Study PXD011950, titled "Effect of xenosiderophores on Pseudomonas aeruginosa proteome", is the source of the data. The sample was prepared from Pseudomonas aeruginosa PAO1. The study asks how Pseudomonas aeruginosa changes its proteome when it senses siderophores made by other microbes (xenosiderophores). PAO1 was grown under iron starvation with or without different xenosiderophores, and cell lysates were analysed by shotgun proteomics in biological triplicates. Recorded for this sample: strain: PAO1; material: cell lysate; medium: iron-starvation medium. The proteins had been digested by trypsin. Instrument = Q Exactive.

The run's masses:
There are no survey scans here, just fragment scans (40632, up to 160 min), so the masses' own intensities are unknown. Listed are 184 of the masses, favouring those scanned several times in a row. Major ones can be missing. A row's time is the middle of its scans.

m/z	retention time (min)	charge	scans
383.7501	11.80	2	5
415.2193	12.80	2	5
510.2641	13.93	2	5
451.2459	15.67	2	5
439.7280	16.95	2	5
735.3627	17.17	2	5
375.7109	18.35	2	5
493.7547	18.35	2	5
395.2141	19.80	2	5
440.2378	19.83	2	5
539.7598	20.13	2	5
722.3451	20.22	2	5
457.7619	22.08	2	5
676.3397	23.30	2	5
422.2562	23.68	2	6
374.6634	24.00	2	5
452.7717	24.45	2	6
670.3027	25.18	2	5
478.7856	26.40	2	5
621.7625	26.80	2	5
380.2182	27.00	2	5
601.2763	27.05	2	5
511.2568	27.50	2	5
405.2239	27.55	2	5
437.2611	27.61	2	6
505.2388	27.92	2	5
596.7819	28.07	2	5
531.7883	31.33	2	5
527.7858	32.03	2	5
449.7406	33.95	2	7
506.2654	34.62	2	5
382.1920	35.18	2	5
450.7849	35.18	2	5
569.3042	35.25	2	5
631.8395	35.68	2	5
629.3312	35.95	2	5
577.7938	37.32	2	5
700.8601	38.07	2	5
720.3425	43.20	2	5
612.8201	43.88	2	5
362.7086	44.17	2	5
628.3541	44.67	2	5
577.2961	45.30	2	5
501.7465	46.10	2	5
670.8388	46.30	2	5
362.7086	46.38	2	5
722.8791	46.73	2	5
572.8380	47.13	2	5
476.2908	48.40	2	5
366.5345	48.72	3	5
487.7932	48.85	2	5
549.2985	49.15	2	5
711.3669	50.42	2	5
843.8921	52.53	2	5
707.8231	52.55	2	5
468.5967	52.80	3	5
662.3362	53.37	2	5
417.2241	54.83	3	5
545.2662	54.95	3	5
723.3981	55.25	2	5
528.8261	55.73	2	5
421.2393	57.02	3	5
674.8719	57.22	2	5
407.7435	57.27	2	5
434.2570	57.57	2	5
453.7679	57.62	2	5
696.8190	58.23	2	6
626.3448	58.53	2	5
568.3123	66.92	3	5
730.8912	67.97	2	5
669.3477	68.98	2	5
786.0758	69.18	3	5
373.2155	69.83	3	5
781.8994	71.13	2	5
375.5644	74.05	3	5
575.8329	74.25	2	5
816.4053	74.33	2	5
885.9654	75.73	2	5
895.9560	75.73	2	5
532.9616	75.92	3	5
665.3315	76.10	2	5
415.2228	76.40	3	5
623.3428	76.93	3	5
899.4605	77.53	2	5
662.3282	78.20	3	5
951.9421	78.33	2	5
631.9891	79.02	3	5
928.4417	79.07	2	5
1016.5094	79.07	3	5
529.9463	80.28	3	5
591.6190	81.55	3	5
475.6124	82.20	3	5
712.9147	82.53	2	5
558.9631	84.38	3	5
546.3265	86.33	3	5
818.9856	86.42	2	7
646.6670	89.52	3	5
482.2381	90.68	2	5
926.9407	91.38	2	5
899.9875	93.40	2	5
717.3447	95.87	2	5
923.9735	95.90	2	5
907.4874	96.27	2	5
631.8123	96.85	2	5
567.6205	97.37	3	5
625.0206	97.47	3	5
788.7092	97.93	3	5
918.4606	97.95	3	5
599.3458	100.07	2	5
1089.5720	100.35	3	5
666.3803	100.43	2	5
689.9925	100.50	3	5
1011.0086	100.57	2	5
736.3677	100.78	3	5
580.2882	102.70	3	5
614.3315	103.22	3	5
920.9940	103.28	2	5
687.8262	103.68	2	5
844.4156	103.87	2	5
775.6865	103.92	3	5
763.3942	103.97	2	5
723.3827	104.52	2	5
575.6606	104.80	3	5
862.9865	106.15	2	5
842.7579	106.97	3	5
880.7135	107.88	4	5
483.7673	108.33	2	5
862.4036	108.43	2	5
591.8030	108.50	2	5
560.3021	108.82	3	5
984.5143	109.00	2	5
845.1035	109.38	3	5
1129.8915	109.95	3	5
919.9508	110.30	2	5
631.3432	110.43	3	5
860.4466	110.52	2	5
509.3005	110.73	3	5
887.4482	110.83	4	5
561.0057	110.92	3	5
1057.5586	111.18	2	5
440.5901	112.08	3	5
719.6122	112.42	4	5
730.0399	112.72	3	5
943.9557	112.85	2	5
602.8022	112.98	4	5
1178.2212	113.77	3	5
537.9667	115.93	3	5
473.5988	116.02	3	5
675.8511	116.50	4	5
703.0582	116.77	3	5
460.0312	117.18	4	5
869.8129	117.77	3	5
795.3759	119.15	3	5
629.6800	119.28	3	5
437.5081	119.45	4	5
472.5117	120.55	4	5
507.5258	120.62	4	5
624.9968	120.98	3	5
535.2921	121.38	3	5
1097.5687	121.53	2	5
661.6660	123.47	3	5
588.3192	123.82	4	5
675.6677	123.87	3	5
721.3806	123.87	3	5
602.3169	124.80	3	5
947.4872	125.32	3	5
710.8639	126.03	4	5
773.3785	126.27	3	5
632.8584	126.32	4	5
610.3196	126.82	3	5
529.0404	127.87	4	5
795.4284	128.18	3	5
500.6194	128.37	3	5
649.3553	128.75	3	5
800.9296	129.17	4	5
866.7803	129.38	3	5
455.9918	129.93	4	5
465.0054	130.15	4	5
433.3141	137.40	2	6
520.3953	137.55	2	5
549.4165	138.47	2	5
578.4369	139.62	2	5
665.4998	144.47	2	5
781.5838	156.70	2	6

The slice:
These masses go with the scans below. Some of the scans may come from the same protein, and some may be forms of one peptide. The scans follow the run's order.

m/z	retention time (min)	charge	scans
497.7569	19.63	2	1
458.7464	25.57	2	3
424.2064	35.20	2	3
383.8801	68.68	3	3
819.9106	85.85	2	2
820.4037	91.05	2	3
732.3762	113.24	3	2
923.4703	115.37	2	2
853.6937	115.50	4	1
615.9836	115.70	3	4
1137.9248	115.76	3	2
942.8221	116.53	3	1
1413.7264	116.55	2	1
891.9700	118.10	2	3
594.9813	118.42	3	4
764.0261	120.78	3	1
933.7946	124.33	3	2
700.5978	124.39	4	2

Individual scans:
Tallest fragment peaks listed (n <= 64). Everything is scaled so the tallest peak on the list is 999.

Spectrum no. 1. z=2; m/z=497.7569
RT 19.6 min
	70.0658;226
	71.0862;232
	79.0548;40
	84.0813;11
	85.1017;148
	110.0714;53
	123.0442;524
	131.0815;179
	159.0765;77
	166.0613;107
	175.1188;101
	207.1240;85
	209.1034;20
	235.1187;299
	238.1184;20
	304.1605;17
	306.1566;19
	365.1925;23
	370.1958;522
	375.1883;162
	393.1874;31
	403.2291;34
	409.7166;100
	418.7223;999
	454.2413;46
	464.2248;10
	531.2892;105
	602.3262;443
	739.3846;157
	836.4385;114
ID: SAPHAQVER (99%)
Assigned peaks:
418.7223 → y7++
370.1958 → y6++
602.3262 → y5+
235.1187 → internal PH
70.0658 → immonium P
131.0815 → a2+
739.3846 → y6+
836.4385 → y7+
531.2892 → y4+
175.1188 → y1+
409.7166 → y7-H2O++
207.1240 → internal PH-CO
159.0765 → b2+
110.0714 → immonium H
454.2413 → y8++
403.2291 → y3+
393.1874 → b4+
365.1925 → a4+
209.1034 → internal HA
238.1184 → b3-H2O+
306.1566 → internal APH
304.1605 → y2+
464.2248 → b5+

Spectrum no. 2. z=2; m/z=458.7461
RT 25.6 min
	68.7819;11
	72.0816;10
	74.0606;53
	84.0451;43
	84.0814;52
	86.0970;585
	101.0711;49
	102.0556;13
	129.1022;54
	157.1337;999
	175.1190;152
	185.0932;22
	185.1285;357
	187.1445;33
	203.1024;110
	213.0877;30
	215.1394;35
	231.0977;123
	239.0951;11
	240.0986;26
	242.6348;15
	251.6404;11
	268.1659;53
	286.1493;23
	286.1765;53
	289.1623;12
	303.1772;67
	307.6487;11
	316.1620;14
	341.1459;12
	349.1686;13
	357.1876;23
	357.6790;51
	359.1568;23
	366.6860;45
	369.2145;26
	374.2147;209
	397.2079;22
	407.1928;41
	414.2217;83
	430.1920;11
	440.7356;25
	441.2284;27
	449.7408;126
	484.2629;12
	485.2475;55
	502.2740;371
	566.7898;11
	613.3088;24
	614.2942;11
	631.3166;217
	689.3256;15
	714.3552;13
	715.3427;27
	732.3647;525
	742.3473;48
ID: ALTEQAQR (99%)
Assigned peaks:
157.1337 → a2+
86.0970 → immonium L/I
732.3647 → y6+
502.2740 → y4+
185.1285 → b2+
631.3166 → y5+
374.2147 → y3+
175.1190 → y1+
449.7408 → precursor-H2O++
231.0977 → internal TE
203.1024 → internal TE-CO
414.2217 → y7-H2O++
303.1772 → y2+
485.2475 → y4-NH3+
74.0606 → immonium T
286.1765 → b3+
268.1659 → b3-H2O+
357.6790 → y6-H2O++
101.0711 → immonium Q
366.6860 → y6++
84.0451 → immonium E-H2O
215.1394 → internal LT
187.1445 → internal LT-CO
213.0877 → internal TE-H2O
715.3427 → y6-NH3+
613.3088 → y5-H2O+
357.1876 → y3-NH3+
286.1493 → y2-NH3+
359.1568 → internal TEQ
397.2079 → b4-H2O+
316.1620 → y5++
102.0556 → immonium E
714.3552 → y6-H2O+
484.2629 → y4-H2O+
341.1459 → internal TEQ-H2O
307.6487 → y5-NH3++
614.2942 → y5-NH3+
430.1920 → internal TEQA
251.6404 → y4++

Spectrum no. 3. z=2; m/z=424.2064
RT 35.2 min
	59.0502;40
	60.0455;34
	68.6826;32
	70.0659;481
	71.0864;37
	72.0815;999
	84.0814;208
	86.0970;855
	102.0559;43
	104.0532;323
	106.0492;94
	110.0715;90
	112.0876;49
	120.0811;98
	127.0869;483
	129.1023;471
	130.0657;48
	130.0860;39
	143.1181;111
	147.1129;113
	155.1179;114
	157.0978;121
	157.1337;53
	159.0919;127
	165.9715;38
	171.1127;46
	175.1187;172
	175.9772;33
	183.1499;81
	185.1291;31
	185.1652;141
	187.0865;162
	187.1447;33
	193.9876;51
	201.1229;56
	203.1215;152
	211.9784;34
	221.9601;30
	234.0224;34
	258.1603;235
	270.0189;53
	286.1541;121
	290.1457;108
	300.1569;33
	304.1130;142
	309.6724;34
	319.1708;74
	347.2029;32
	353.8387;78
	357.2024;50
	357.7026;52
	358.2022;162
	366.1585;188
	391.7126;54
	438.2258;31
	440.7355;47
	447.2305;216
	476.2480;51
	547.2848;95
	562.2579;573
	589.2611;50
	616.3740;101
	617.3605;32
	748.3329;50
ID: VWDQSGR (98%)
Assigned peaks:
72.0815 → immonium V
562.2579 → y5+
258.1603 → a2+
447.2305 → y4+
366.1585 → y6-NH3++
175.1187 → y1+
159.0919 → immonium W
286.1541 → b2+
319.1708 → y3+
748.3329 → y6+
112.0876 → immonium R-NH3
60.0455 → immonium S

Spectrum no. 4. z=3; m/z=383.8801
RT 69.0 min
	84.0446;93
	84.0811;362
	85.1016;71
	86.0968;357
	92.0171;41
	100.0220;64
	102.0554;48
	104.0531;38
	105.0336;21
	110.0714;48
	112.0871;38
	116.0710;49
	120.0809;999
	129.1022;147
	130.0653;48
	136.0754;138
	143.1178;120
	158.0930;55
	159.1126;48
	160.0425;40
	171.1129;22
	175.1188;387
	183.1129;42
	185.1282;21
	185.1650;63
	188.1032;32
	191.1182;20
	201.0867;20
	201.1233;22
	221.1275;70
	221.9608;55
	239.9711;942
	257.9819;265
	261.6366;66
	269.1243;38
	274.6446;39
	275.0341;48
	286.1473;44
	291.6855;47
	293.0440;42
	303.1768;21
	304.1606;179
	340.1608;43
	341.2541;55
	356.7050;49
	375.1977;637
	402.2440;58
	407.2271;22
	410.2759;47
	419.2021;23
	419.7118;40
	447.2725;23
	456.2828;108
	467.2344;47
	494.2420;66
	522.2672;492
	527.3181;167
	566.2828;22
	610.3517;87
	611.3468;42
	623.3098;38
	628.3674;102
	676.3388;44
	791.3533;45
ID: KLVDATFAER (99%)
Assigned peaks:
120.0809 → immonium F
375.1977 → y3+
522.2672 → y4+
175.1188 → y1+
84.0811 → immonium K-NH3
86.0968 → immonium L/I
304.1606 → y2+
527.3181 → b5+
456.2828 → b4+
628.3674 → b6+
84.0446 → immonium E-H2O
610.3517 → b6-H2O+
261.6366 → y4++
341.2541 → b3+
158.0930 → y1-NH3+
102.0554 → immonium E
286.1473 → y2-H2O+
676.3388 → y6-H2O+
112.0871 → immonium R-NH3
623.3098 → y5+
188.1032 → y3++
201.0867 → internal AE

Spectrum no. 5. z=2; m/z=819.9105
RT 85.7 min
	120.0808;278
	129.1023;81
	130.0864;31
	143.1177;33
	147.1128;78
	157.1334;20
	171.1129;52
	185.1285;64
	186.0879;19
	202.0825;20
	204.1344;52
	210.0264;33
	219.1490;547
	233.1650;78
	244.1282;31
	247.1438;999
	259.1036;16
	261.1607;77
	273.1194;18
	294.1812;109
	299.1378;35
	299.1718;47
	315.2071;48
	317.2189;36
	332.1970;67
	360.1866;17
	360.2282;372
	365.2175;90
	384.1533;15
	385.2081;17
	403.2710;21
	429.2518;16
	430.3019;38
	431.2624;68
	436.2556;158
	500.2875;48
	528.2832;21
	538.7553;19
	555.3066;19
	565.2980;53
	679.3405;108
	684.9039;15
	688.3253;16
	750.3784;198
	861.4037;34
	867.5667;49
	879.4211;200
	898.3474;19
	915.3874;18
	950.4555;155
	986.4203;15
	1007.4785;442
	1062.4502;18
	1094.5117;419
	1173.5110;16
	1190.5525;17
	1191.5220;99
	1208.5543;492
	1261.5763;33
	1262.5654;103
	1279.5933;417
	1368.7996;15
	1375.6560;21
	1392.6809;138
ID: VFLANSGAEANEAAFK (99%)
Assigned peaks:
247.1438 → b2+
219.1490 → a2+
1208.5543 → y12+
1007.4785 → y10+
1094.5117 → y11+
1279.5933 → y13+
360.2282 → b3+
120.0808 → immonium F
879.4211 → y8+
750.3784 → y7+
436.2556 → y4+
950.4555 → y9+
1392.6809 → y14+
294.1812 → y2+
679.3405 → y6+
1262.5654 → y13-NH3+
1191.5220 → y12-NH3+
365.2175 → y3+
129.1023 → y1-H2O+
233.1650 → internal FL-CO
147.1128 → y1+
261.1607 → internal FL
431.2624 → b4+
332.1970 → internal FLA
185.1285 → internal LA
565.2980 → y5+
299.1718 → internal LAN
861.4037 → y8-H2O+
1261.5763 → y13-H2O+
130.0864 → y1-NH3+
528.2832 → b5-NH3+
403.2710 → a4+
1375.6560 → y14-NH3+
202.0825 → internal NS
157.1334 → internal LA-CO
538.7553 → y11-H2O++
186.0879 → internal AN
273.1194 → internal ANS
1190.5525 → y12-H2O+
688.3253 → y14-NH3++
259.1036 → internal NSG
Probably co-isolated: AVVDKEQPQLVILGK (2+), giving b2+ 171.1129, y2+ 204.1344, y3+ 317.2189, b4+ 385.2081, y4+ 430.3019, y8+ 867.5667

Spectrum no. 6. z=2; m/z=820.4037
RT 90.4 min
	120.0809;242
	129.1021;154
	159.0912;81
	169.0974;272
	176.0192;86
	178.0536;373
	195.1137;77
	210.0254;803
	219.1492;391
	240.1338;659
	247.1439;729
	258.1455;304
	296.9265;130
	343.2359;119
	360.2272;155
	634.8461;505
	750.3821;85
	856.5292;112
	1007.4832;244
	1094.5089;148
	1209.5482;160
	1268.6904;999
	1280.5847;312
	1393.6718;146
Compared with scan 5, this peptide measures about 0.99 Da heavier. The peaks in common include that scan's b2+, b3+, y7+, y10+ and y11+. Moved by the same mass: that scan's y12+ to 1209.5482, y13+ to 1280.5847, y14+ to 1393.6718.
ID: VFLAN(deam)SGAEANEAAFK (90%)
Assigned peaks:
247.1439 → b2+
219.1492 → a2+
1280.5847 → y13+
1007.4832 → y10+
120.0809 → immonium F
1209.5482 → y12+
360.2272 → b3+
129.1021 → y1-H2O+
1094.5089 → y11+
1393.6718 → y14+
750.3821 → y7+

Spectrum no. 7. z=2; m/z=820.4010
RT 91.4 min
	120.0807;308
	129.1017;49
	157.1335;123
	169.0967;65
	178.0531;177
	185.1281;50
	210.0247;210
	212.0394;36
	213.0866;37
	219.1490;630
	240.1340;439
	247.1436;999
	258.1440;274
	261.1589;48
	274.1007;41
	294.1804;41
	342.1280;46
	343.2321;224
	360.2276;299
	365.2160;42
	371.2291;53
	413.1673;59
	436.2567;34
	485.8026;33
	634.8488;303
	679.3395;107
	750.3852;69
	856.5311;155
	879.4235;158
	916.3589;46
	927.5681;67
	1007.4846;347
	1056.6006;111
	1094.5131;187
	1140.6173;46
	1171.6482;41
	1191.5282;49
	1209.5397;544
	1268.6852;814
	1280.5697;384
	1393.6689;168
The same precursor as scan 6. The peaks in common include that scan's b2+, b3+, y7+, y10+, y11+, y12+, y13+ and y14+.
ID: VFLAN(deam)SGAEANEAAFK (99%)
Assigned peaks:
247.1436 → b2+
219.1490 → a2+
1209.5397 → y12+
1280.5697 → y13+
1007.4846 → y10+
120.0807 → immonium F
360.2276 → b3+
1094.5131 → y11+
1393.6689 → y14+
879.4235 → y8+
157.1335 → internal LA-CO
679.3395 → y6+
750.3852 → y7+
185.1281 → internal LA
1191.5282 → y12-H2O+
129.1017 → y1-H2O+
261.1589 → internal FL
365.2160 → y3+
294.1804 → y2+
436.2567 → y4+

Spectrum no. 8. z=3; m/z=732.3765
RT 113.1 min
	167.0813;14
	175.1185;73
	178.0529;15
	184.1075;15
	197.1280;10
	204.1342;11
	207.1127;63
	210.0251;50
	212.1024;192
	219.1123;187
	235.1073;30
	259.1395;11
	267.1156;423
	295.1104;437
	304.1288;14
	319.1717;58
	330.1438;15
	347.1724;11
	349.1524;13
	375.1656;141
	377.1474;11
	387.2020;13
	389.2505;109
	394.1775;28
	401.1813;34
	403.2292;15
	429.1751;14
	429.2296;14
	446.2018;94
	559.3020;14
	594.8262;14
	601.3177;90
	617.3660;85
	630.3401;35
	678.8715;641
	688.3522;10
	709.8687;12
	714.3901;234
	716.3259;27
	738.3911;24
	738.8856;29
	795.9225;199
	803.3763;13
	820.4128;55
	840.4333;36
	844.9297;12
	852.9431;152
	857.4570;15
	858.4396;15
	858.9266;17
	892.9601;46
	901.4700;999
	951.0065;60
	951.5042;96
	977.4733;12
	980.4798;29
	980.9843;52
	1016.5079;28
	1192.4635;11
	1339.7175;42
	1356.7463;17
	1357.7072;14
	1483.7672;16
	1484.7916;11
ID: YMVPNYAPAAFIPVRGEGSR (99%)
Assigned peaks:
901.4700 → y17++
678.8715 → y13++
295.1104 → b2+
267.1156 → a2+
714.3901 → y14++
795.9225 → y15++
212.1024 → internal PN
219.1123 → internal AF
852.9431 → y16++
375.1656 → internal PNY
951.5042 → y18++ iso1
446.2018 → internal PNYA
601.3177 → y17+++
175.1185 → y1+
207.1127 → internal YA-CO
951.0065 → y18++
319.1717 → y3+
892.9601 → y17-NH3++
1339.7175 → y13-NH3+
840.4333 → y8-NH3+
630.3401 → y12++
235.1073 → internal YA
394.1775 → b3+
1356.7463 → y13+
857.4570 → y8+
184.1075 → internal PN-CO
594.8262 → y11++
429.2296 → y8++
349.1524 → internal NYA
387.2020 → internal PAAF
197.1280 → internal VP

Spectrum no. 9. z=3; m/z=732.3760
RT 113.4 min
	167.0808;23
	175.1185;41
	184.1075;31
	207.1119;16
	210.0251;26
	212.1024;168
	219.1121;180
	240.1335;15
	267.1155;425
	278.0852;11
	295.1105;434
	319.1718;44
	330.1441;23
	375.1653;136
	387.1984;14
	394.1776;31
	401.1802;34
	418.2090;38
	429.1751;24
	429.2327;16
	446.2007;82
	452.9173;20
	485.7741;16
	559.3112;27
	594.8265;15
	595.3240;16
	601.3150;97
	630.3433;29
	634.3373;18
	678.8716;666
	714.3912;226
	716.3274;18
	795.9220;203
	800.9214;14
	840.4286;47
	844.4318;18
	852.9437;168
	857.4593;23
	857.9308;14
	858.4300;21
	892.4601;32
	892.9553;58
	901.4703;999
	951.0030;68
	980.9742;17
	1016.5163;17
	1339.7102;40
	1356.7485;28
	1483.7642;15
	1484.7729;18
Same precursor as scan 8 and at about the same time. Recurring here: scan 8's y12++, y13++, y14++, y15++, y16++, y17++, y17+++ and y18++.
ID: YMVPNYAPAAFIPVRGEGSR (99%)
Assigned peaks:
901.4703 → y17++
678.8716 → y13++
295.1105 → b2+
267.1155 → a2+
714.3912 → y14++
795.9220 → y15++
219.1121 → internal AF
212.1024 → internal PN
852.9437 → y16++
375.1653 → internal PNY
601.3150 → y17+++
446.2007 → internal PNYA
951.0030 → y18++
892.9553 → y17-NH3++
840.4286 → y8-NH3+
319.1718 → y3+
175.1185 → y1+
1339.7102 → y13-NH3+
892.4601 → y17-H2O++
394.1776 → b3+
184.1075 → internal PN-CO
630.3433 → y12++
559.3112 → y10++
857.4593 → y8+
634.3373 → y18+++
844.4318 → y16-NH3++
1016.5163 → y19++
595.3240 → y11++ iso1
429.2327 → y8++
485.7741 → y9++
594.8265 → y11++
240.1335 → internal APA

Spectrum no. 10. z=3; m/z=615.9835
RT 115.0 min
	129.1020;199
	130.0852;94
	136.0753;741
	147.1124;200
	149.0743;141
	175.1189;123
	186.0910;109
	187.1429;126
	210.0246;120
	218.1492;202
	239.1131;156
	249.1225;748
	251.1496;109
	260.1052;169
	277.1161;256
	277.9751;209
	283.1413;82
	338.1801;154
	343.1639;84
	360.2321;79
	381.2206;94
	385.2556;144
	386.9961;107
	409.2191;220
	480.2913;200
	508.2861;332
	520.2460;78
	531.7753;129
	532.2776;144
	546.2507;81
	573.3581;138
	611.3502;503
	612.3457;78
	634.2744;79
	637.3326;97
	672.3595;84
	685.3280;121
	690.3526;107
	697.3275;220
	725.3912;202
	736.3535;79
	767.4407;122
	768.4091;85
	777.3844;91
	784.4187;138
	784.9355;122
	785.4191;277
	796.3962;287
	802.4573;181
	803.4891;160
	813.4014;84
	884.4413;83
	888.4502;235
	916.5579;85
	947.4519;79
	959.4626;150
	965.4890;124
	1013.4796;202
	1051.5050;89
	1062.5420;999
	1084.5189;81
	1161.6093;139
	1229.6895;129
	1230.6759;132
ID: FEGITHVPYNDLEALK (90%)
Assigned peaks:
1062.5420 → y9+
249.1225 → a2+
136.0753 → immonium Y
785.4191 → y14++
277.1161 → b2+
409.2191 → internal GITH
147.1124 → y1+
129.1020 → y1-H2O+
338.1801 → internal THV
532.2776 → y9++ iso1
1161.6093 → y10+
573.3581 → y5+
784.4187 → y7-H2O+
531.7753 → y9++
965.4890 → y8+
685.3280 → b6+
130.0852 → y1-NH3+
343.1639 → b6++

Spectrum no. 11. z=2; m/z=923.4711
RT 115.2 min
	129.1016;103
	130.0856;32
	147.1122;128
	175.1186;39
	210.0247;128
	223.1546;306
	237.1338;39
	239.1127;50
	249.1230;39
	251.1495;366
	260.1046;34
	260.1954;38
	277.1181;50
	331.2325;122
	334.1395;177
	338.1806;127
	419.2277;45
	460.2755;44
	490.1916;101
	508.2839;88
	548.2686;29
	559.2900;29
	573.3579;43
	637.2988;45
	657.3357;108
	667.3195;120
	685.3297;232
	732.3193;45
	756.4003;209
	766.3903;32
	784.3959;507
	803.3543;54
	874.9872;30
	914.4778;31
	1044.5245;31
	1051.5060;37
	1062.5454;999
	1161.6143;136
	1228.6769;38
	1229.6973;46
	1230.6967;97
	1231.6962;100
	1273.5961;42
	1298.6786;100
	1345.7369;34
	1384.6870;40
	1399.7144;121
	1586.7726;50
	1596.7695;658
The same neutral mass as scan 10, in a different charge state and at about the same time. Recurring here: scan 10's b2+, b6+, y1+, y5+, y9+ and y10+.
ID: FEGITHVPYNDLEALK (99%)
Assigned peaks:
1062.5454 → y9+
784.3959 → b7+
685.3297 → b6+
756.4003 → a7+
334.1395 → b3+
1161.6143 → y10+
147.1122 → y1+
338.1806 → internal THV
331.2325 → y3+
1399.7144 → y12+
667.3195 → b6-H2O+
657.3357 → a6+
129.1016 → y1-H2O+
490.1916 → internal PYND
1298.6786 → y11+
1586.7726 → b14+
239.1127 → internal TH
277.1181 → b2+
637.2988 → b11++
732.3193 → internal PYNDLE
460.2755 → y4+
573.3579 → y5+
1273.5961 → b11+
237.1338 → internal HV
249.1230 → a2+
260.1954 → y2+
130.0856 → y1-NH3+
766.3903 → b7-H2O+
914.4778 → precursor-H2O++
1044.5245 → b9+
548.2686 → b5+

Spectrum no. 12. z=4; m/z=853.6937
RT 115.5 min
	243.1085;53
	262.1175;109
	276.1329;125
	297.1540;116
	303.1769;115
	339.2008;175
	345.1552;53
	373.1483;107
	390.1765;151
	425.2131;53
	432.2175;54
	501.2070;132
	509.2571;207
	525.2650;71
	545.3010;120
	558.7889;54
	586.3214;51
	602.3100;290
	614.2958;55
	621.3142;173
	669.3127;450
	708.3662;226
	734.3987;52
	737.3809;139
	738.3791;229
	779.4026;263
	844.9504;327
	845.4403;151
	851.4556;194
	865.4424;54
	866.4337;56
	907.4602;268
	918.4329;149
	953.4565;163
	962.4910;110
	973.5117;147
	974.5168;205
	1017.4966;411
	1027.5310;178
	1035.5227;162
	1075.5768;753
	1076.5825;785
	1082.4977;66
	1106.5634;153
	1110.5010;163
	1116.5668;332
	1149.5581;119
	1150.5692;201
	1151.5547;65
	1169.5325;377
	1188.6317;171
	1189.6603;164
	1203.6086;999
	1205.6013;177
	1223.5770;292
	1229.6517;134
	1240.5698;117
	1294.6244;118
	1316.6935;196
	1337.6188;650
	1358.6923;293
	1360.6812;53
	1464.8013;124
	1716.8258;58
ID: AAISDKTC(cam)AVVLEPIQGEGGVLPAQQAYLEGAR (99%)
Assigned peaks:
1203.6086 → y11+
1017.4966 → b10+
1116.5668 → b11+
1358.6923 → b13+
602.3100 → y11++
907.4602 → y8+
779.4026 → y7+
708.3662 → y6+
509.2571 → b10++
1316.6935 → y12+
1027.5310 → y20++
339.2008 → internal PIQ
1035.5227 → y9+
1106.5634 → y10+
390.1765 → internal KTC(cam)
918.4329 → b9+
1229.6517 → b12+
545.3010 → y5+
297.1540 → internal PAQ
303.1769 → y3+
525.2650 → internal PIQGE
558.7889 → b11++
432.2175 → y4+
425.2131 → internal PAQQ
586.3214 → b6+

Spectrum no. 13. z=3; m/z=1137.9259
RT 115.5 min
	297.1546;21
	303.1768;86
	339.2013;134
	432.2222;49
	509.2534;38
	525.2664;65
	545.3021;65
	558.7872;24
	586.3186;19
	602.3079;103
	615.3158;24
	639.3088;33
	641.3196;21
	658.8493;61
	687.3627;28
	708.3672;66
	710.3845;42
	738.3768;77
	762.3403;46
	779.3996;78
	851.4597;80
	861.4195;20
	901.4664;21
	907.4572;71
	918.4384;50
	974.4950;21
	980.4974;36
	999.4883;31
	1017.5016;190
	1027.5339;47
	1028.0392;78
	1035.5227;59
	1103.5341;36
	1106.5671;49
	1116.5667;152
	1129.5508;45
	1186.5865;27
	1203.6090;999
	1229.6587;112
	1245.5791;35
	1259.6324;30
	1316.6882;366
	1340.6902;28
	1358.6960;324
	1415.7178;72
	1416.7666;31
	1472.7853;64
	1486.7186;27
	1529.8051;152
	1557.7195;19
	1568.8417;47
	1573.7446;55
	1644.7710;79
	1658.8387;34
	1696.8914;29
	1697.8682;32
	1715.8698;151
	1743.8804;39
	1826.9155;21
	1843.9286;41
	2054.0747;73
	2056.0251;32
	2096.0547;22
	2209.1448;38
Same neutral mass as scan 12, in a different charge state and at about the same time. Recurring here: scan 12's y7+, y8+, y9+, y10+, y11+, y11++, y12+ and y20++.
ID: AAISDKTC(cam)AVVLEPIQGEGGVLPAQQAYLEGAR (99%)
Assigned peaks:
1203.6090 → y11+
1316.6882 → y12+
1358.6960 → b13+
1017.5016 → b10+
1529.8051 → y15+
1116.5667 → b11+
1715.8698 → y17+
339.2013 → internal PIQ
1229.6587 → b12+
602.3079 → y11++
303.1768 → y3+
779.3996 → y7+
1028.0392 → y20++ iso1
2054.0747 → y20+
907.4572 → y8+
708.3672 → y6+
525.2664 → internal PIQGE
545.3021 → y5+
1472.7853 → y14+
658.8493 → y12++
1035.5227 → y9+
918.4384 → b9+
432.2222 → y4+
1106.5671 → y10+
1568.8417 → b15+
1027.5339 → y20++
1843.9286 → y18+
509.2534 → b10++
2209.1448 → b22+
1658.8387 → y16+
1697.8682 → y17-H2O+
999.4883 → b10-H2O+
1696.8914 → b16+
1340.6902 → b13-H2O+
687.3627 → b7+
1186.5865 → y11-NH3+
558.7872 → b11++
2096.0547 → b21+
1826.9155 → y18-NH3+
297.1546 → internal PAQ
586.3186 → b6+

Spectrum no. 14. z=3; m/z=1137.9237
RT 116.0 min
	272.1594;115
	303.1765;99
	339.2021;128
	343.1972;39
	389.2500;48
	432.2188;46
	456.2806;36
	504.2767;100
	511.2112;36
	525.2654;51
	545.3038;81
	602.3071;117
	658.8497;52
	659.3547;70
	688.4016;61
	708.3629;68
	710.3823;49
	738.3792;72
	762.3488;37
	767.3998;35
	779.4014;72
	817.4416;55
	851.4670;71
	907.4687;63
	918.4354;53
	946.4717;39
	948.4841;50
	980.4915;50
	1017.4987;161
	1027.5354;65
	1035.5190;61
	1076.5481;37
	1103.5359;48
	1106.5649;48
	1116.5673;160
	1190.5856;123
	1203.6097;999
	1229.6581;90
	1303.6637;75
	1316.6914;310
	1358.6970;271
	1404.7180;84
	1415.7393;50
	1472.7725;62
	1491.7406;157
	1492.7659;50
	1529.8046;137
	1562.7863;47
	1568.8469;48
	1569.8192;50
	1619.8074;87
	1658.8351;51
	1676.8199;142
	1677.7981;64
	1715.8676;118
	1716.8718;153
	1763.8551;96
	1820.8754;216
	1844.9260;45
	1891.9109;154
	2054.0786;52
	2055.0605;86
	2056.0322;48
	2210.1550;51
The same neutral mass as scan 12, in a different charge state and at about the same time. Shared peaks include that scan's y7+, y8+, y9+, y10+, y11+, y11++, y12+ and y20++.
ID: AAISDKTC(cam)AVVLEPIQGEGGVLPAQQAYLEGAR (99%)
Assigned peaks:
1203.6097 → y11+
1316.6914 → y12+
1358.6970 → b13+
1017.4987 → b10+
1116.5673 → b11+
1716.8718 → y17+ iso1
1529.8046 → y15+
339.2021 → internal PIQ
1715.8676 → y17+
602.3071 → y11++
272.1594 → internal AIS
303.1765 → y3+
1229.6581 → b12+
1404.7180 → y27-H2O++
545.3038 → y5+
779.4014 → y7+
659.3547 → y12++ iso1
708.3629 → y6+
1027.5354 → y20++
907.4687 → y8+
1472.7725 → y14+
1035.5190 → y9+
918.4354 → b9+
2054.0786 → y20+
658.8497 → y12++
1658.8351 → y16+
525.2654 → internal PIQGE
1568.8469 → b15+
1106.5649 → y10+
432.2188 → y4+
343.1972 → b4+

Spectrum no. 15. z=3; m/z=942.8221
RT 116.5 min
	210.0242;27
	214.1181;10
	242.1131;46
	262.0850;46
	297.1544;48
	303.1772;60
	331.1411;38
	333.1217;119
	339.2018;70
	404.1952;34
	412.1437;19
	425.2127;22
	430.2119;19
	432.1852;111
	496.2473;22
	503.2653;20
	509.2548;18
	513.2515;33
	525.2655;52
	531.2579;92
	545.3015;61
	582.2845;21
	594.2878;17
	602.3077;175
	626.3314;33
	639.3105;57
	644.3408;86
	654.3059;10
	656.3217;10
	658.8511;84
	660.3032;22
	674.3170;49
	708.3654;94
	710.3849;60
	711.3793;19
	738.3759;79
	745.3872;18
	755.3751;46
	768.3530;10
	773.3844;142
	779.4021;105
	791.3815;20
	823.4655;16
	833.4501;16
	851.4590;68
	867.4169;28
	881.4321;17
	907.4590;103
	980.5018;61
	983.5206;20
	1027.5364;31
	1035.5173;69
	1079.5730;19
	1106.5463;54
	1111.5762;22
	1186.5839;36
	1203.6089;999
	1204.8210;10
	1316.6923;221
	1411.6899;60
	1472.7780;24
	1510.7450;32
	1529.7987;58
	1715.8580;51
Against scan 12, the neutral mass is about 585.30 Da lighter. Shared peaks include that scan's y7+, y8+, y9+, y10+, y11+, y11++, y12+ and y20++. Shifted by that mass: scan 12's b10+ to 432.1852 (b4+ here), b11+ to 531.2579 (b5+ here), b12+ to 644.3408 (b6+ here), b13+ to 773.3844 (b7+ here).
ID: TC(cam)AVVLEPIQGEGGVLPAQQAYLEGAR (99%)
Assigned peaks:
1203.6089 → y11+
1316.6923 → y12+
602.3077 → y11++
773.3844 → b7+
333.1217 → b3+
432.1852 → b4+
779.4021 → y7+
907.4590 → y8+
708.3654 → y6+
531.2579 → b5+
644.3408 → b6+
658.8511 → y12++
339.2018 → internal PIQ
1035.5173 → y9+
545.3015 → y5+
303.1772 → y3+
1411.6899 → b14+
1529.7987 → y15+
1106.5463 → y10+
525.2655 → internal PIQGE
1715.8580 → y17+
297.1544 → internal PAQ
755.3751 → b7-H2O+
262.0850 → b2+
331.1411 → internal C(cam)AV
1186.5839 → y11-NH3+
404.1952 → a4+
513.2515 → b5-H2O+
626.3314 → b6-H2O+
1510.7450 → b15+
1027.5364 → y20++
1472.7780 → y14+
496.2473 → internal PAQQA
425.2127 → internal PAQQ
1111.5762 → b10+
582.2845 → internal PIQGEG
983.5206 → b9+
503.2653 → a5+
430.2119 → internal C(cam)AVV
509.2548 → y9-H2O++
745.3872 → a7+
214.1181 → internal GGV

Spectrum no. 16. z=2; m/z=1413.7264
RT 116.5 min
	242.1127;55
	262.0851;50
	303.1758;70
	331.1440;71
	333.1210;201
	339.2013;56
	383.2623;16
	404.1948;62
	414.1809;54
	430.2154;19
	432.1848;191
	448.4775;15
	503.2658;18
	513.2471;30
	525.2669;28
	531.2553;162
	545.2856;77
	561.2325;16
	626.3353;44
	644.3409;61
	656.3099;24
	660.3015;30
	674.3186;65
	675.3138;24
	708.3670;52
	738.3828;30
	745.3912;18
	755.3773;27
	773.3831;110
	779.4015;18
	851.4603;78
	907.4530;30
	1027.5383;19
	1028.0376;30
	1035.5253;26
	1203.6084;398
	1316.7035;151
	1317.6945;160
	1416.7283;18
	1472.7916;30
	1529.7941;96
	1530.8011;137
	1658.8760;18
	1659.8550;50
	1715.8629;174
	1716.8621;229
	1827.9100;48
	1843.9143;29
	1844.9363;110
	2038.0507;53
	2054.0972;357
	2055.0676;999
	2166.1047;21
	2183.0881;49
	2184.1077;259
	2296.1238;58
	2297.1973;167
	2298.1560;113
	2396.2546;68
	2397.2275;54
Same neutral mass as scan 15, in a different charge state and at about the same time. The peaks in common include that scan's y8+, y9+, y11+, y12+, y14+, y15+, y17+ and y20++.
ID: TC(cam)AVVLEPIQGEGGVLPAQQAYLEGAR (99%)
Assigned peaks:
1203.6084 → y11+
2054.0972 → y20+
1716.8621 → y17+ iso1
333.1210 → b3+
432.1848 → b4+
1715.8629 → y17+
531.2553 → b5+
1316.7035 → y12+
1530.8011 → y15+ iso1
773.3831 → b7+
1529.7941 → y15+
331.1440 → internal C(cam)AV
303.1758 → y3+
404.1948 → a4+
644.3409 → b6+
339.2013 → internal PIQ
414.1809 → b4-H2O+
708.3670 → y6+
262.0851 → b2+
2183.0881 → y21+
626.3353 → b6-H2O+
1472.7916 → y14+
1028.0376 → y20++ iso1
513.2471 → b5-H2O+
907.4530 → y8+
1843.9143 → y18+
525.2669 → internal PIQGE
755.3773 → b7-H2O+
1035.5253 → y9+
2166.1047 → y21-NH3+
1027.5383 → y20++
779.4015 → y7+
1658.8760 → y16+
745.3912 → a7+
503.2658 → a5+
383.2623 → internal AVVL

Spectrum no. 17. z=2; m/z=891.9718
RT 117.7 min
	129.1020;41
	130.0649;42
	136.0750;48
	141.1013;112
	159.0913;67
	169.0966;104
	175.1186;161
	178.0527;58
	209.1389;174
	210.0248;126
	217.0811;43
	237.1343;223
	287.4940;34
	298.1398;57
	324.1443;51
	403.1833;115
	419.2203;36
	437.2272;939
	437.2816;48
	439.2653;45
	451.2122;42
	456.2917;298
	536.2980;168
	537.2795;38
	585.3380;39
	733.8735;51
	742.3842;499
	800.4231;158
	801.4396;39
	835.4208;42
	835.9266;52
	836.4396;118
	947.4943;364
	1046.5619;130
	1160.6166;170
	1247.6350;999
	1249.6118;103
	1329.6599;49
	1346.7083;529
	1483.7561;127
ID: IWHVSNVFTNEPALR (99%)
Assigned peaks:
1247.6350 → y11+
437.2272 → b3+
1346.7083 → y12+
742.3842 → y13++
947.4943 → y8+
456.2917 → y4+
237.1343 → internal HV
209.1389 → internal HV-CO
1160.6166 → y10+
536.2980 → b4+
175.1186 → y1+
800.4231 → y7+
1046.5619 → y9+
1483.7561 → y13+
836.4396 → b7+
141.1013 → internal PA-CO
169.0966 → internal PA
159.0913 → immonium W
298.1398 → internal EPA
835.9266 → y14++ iso1
324.1443 → internal WH
733.8735 → y13-NH3++
439.2653 → y4-NH3+
835.4208 → y14++
585.3380 → y5+
419.2203 → b3-H2O+

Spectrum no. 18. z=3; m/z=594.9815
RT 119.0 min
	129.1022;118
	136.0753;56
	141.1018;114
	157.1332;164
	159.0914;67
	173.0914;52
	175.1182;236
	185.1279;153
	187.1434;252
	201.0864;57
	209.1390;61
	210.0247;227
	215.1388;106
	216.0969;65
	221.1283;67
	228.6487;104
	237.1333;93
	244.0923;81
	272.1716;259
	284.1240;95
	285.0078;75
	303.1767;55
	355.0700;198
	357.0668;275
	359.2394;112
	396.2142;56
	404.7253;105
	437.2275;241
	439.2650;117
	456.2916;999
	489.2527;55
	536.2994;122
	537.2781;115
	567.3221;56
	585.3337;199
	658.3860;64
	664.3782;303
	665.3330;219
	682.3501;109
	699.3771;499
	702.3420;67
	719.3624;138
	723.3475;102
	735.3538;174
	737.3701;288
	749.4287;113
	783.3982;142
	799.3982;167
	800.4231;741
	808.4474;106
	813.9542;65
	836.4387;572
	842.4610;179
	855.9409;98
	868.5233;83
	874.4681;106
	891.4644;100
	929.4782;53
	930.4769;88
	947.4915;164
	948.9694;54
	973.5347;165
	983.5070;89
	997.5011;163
Same neutral mass as scan 17, at another charge. Shared peaks include that scan's b3+, b4+, b7+, y1+, y4+, y5+, y7+ and y8+.
ID: IWHVSNVFTNEPALR (99%)
Assigned peaks:
456.2916 → y4+
800.4231 → y7+
836.4387 → b7+
699.3771 → y6+
737.3701 → b6+
272.1716 → a2+
437.2275 → b3+
175.1182 → y1+
585.3337 → y5+
947.4915 → y8+
157.1332 → internal AL-CO
185.1279 → internal AL
783.3982 → y7-NH3+
719.3624 → b6-H2O+
536.2994 → b4+
439.2650 → y4-NH3+
359.2394 → y3+
682.3501 → y6-NH3+
808.4474 → a7+
228.6487 → y4++
237.1333 → internal HV
983.5070 → b8+
244.0923 → internal NE
159.0914 → immonium W
216.0969 → internal TN
209.1390 → internal HV-CO
567.3221 → y5-H2O+
929.4782 → y8-H2O+

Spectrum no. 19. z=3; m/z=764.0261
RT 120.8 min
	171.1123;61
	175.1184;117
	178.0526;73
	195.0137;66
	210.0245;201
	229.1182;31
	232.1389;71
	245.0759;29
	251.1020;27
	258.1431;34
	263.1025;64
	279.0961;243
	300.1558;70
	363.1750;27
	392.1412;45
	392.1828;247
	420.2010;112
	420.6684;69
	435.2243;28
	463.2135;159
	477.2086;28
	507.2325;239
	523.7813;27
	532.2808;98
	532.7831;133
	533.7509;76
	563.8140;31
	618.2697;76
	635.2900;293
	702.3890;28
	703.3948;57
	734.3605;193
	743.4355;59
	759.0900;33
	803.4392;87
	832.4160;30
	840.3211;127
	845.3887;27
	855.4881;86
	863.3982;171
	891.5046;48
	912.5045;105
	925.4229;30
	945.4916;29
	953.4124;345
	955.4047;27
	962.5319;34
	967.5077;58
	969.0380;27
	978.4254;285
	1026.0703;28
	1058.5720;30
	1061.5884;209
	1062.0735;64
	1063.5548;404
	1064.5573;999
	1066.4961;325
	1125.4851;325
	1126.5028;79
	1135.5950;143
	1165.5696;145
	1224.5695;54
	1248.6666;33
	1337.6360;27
ID: LC(cam)DEHNALLVFDEVQSGMGR (99%)
Assigned peaks:
953.4124 → b8+
1066.4961 → b9+
1125.4851 → y10+
635.2900 → y6+
978.4254 → y9+
507.2325 → y5+
734.3605 → y7+
863.3982 → y8+
1165.5696 → b10+
840.3211 → b7+
175.1184 → y1+
420.2010 → y4+
618.2697 → y6-NH3+
533.7509 → b9++
232.1389 → y2+
420.6684 → b7++
263.1025 → internal FD
1224.5695 → y11+
392.1412 → internal FDE
229.1182 → internal EV
245.0759 → internal DE
477.2086 → b8++
363.1750 → y3+
1337.6360 → y12+
845.3887 → y8-H2O+

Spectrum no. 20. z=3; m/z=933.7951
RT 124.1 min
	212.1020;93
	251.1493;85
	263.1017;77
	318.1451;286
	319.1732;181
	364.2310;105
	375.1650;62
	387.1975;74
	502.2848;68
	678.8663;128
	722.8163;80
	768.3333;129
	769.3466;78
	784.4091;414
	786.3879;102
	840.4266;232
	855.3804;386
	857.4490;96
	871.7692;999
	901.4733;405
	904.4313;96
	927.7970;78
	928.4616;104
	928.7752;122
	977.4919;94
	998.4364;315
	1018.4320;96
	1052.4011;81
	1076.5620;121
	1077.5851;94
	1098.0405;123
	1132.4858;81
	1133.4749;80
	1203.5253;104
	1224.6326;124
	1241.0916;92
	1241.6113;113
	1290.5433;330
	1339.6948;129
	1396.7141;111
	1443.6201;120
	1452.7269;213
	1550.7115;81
Relative to scan 8, this peptide measures about 604.26 Da heavier. Recurring here: scan 8's y3+, y8+, y13++ and y17++. Moved by the same mass, divided by the ion's charge: that scan's b3+ to 998.4364 (b8+ here), y15++ to 1098.0405 (y20++ here).
ID: ADFDRYMVPNYAPAAFIPVRGEGSR (90%)
Assigned peaks:
871.7692 → y23+++
901.4733 → y17++
998.4364 → b8+
840.4266 → y8-NH3+
319.1732 → y3+
1339.6948 → y13-NH3+
768.3333 → b6+
678.8663 → y13++
1224.6326 → y22-H2O++
1098.0405 → y20++
1443.6201 → b12+
857.4490 → y8+
1241.0916 → b22++
927.7970 → precursor-H2O+++
387.1975 → internal PAAF
375.1650 → internal PNY

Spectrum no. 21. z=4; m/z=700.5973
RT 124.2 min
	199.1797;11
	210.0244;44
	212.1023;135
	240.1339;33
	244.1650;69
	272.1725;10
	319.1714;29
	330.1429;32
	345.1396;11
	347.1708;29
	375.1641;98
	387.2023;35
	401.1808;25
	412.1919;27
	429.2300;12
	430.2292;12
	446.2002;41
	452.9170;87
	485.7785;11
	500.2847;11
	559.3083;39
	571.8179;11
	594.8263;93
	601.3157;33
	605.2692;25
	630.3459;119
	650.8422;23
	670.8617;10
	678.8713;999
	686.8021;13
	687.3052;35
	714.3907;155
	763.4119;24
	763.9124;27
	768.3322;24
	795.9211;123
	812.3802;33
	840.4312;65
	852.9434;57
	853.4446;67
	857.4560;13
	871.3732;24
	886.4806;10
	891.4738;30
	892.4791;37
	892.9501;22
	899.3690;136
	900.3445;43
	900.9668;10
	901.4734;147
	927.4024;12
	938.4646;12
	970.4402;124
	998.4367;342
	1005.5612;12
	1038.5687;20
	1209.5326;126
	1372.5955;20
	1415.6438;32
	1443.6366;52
The same neutral mass as scan 20, at another charge and at about the same time. The peaks in common include that scan's b6+, b8+, b12+, y3+, y8+, y13++ and y17++.
ID: ADFDRYMVPNYAPAAFIPVRGEGSR (99%)
Assigned peaks:
678.8713 → y13++
998.4367 → b8+
714.3907 → y14++
901.4734 → y17++
899.3690 → b7+
212.1023 → internal PN
1209.5326 → b10+
970.4402 → a8+
795.9211 → y15++
630.3459 → y12++
375.1641 → internal PNY
594.8263 → y11++
452.9170 → y13+++
853.4446 → y16++ iso1
840.4312 → y8-NH3+
852.9434 → y16++
1443.6366 → b12+
446.2002 → internal PNYA
559.3083 → y10++
387.2023 → internal PAAF
601.3157 → y17+++
240.1339 → internal APA
1415.6438 → a12+
319.1714 → y3+
605.2692 → b5+
768.3322 → b6+
871.3732 → a7+
892.9501 → y17-NH3++
1372.5955 → b11+
686.8021 → b11++
857.4560 → y8+
429.2300 → y8++
485.7785 → y9++
500.2847 → internal PAAFI

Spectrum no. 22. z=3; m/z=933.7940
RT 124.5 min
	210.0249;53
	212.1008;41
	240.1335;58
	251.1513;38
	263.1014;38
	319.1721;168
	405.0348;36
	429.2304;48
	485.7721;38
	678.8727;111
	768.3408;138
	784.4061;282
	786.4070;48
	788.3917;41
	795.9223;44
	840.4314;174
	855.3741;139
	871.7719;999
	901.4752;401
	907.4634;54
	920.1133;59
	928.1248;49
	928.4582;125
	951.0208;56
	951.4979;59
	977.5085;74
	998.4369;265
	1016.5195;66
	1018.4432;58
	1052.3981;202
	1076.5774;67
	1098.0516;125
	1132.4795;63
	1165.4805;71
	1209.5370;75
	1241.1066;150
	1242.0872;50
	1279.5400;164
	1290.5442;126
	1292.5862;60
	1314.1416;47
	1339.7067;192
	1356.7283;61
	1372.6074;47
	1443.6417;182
The same neutral mass as scan 21, in a different charge state and at about the same time. The peaks in common include that scan's b11+, b12+, y3+, y8++, y9++, y13++, y15++ and y17++.
ID: ADFDRYMVPNYAPAAFIPVRGEGSR (90%)
Assigned peaks:
871.7719 → y23+++
901.4752 → y17++
998.4369 → b8+
1339.7067 → y13-NH3+
1443.6417 → b12+
840.4314 → y8-NH3+
319.1721 → y3+
1241.1066 → b22++
768.3408 → b6+
928.4582 → precursor-NH3+++ iso1
1098.0516 → y20++
678.8727 → y13++
1209.5370 → b10+
1016.5195 → y19++
1356.7283 → y13+
240.1335 → internal APA
951.0208 → y18++
928.1248 → precursor-NH3+++
429.2304 → y8++
1372.6074 → b11+
795.9223 → y15++
212.1008 → internal PN
485.7721 → y9++
263.1014 → internal DF

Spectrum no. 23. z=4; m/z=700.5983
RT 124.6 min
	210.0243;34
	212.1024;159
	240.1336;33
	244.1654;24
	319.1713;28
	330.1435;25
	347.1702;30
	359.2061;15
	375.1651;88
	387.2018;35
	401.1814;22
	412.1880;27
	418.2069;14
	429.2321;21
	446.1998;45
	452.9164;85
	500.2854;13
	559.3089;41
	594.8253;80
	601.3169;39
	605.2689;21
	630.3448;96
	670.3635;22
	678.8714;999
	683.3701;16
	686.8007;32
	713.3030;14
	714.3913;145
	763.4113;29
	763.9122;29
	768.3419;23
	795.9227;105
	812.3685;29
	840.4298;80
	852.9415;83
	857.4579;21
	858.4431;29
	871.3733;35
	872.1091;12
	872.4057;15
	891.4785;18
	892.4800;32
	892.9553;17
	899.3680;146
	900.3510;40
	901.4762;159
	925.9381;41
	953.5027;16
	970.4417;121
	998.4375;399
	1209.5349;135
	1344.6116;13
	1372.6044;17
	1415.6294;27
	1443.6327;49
Same neutral mass as scan 20, in a different charge state and at about the same time. Recurring here: that scan's b8+, b12+, y3+, y8+, y13++ and y17++.
ID: ADFDRYMVPNYAPAAFIPVRGEGSR (99%)
Assigned peaks:
678.8714 → y13++
998.4375 → b8+
901.4762 → y17++
212.1024 → internal PN
899.3680 → b7+
714.3913 → y14++
1209.5349 → b10+
970.4417 → a8+
795.9227 → y15++
630.3448 → y12++
375.1651 → internal PNY
452.9164 → y13+++
852.9415 → y16++
840.4298 → y8-NH3+
594.8253 → y11++
1443.6327 → b12+
446.1998 → internal PNYA
559.3089 → y10++
601.3169 → y17+++
871.3733 → a7+
387.2018 → internal PAAF
240.1336 → internal APA
686.8007 → b11++
319.1713 → y3+
1415.6294 → a12+
670.3635 → y13-NH3++
605.2689 → b5+
857.4579 → y8+
429.2321 → y8++
1372.6044 → b11+
892.9553 → y17-NH3++
500.2854 → internal PAAFI

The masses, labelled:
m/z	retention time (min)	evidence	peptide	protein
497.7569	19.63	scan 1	SAPHAQVER	aruC
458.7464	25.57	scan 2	ALTEQAQR	aruC
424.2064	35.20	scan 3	VWDQSGR	aruC
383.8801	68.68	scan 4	KLVDATFAER	aruC
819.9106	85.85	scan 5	VFLANSGAEANEAAFK	aruC
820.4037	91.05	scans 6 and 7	VFLAN(deam)SGAEANEAAFK	aruC
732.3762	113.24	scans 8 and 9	YMVPNYAPAAFIPVRGEGSR	aruC
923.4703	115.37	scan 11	FEGITHVPYNDLEALK	aruC
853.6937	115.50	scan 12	AAISDKTC(cam)AVVLEPIQGEGGVLPAQQAYLEGAR	aruC
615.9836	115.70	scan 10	FEGITHVPYNDLEALK	aruC
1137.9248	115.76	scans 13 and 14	AAISDKTC(cam)AVVLEPIQGEGGVLPAQQAYLEGAR	aruC
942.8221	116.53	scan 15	TC(cam)AVVLEPIQGEGGVLPAQQAYLEGAR	aruC
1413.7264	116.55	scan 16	TC(cam)AVVLEPIQGEGGVLPAQQAYLEGAR	aruC
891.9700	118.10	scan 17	IWHVSNVFTNEPALR	aruC
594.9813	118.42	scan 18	IWHVSNVFTNEPALR	aruC
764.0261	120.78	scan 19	LC(cam)DEHNALLVFDEVQSGMGR	aruC
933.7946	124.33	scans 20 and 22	ADFDRYMVPNYAPAAFIPVRGEGSR	aruC
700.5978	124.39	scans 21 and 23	ADFDRYMVPNYAPAAFIPVRGEGSR	aruC

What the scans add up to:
- Scans 1, 2, 3, 4, 5, 6, 7, 8, 9, 10, 11, 12, 13, 14, 15, 16, 17, 18, 19, 20, 21, 22 and 23: 12 peptides of Succinylornithine transaminase/acetylornithine aminotransferase (aruC, O30508). These scans cover residues 2-42, 66-88, 92-117, 165-213 and 215-234 of its 406 residues.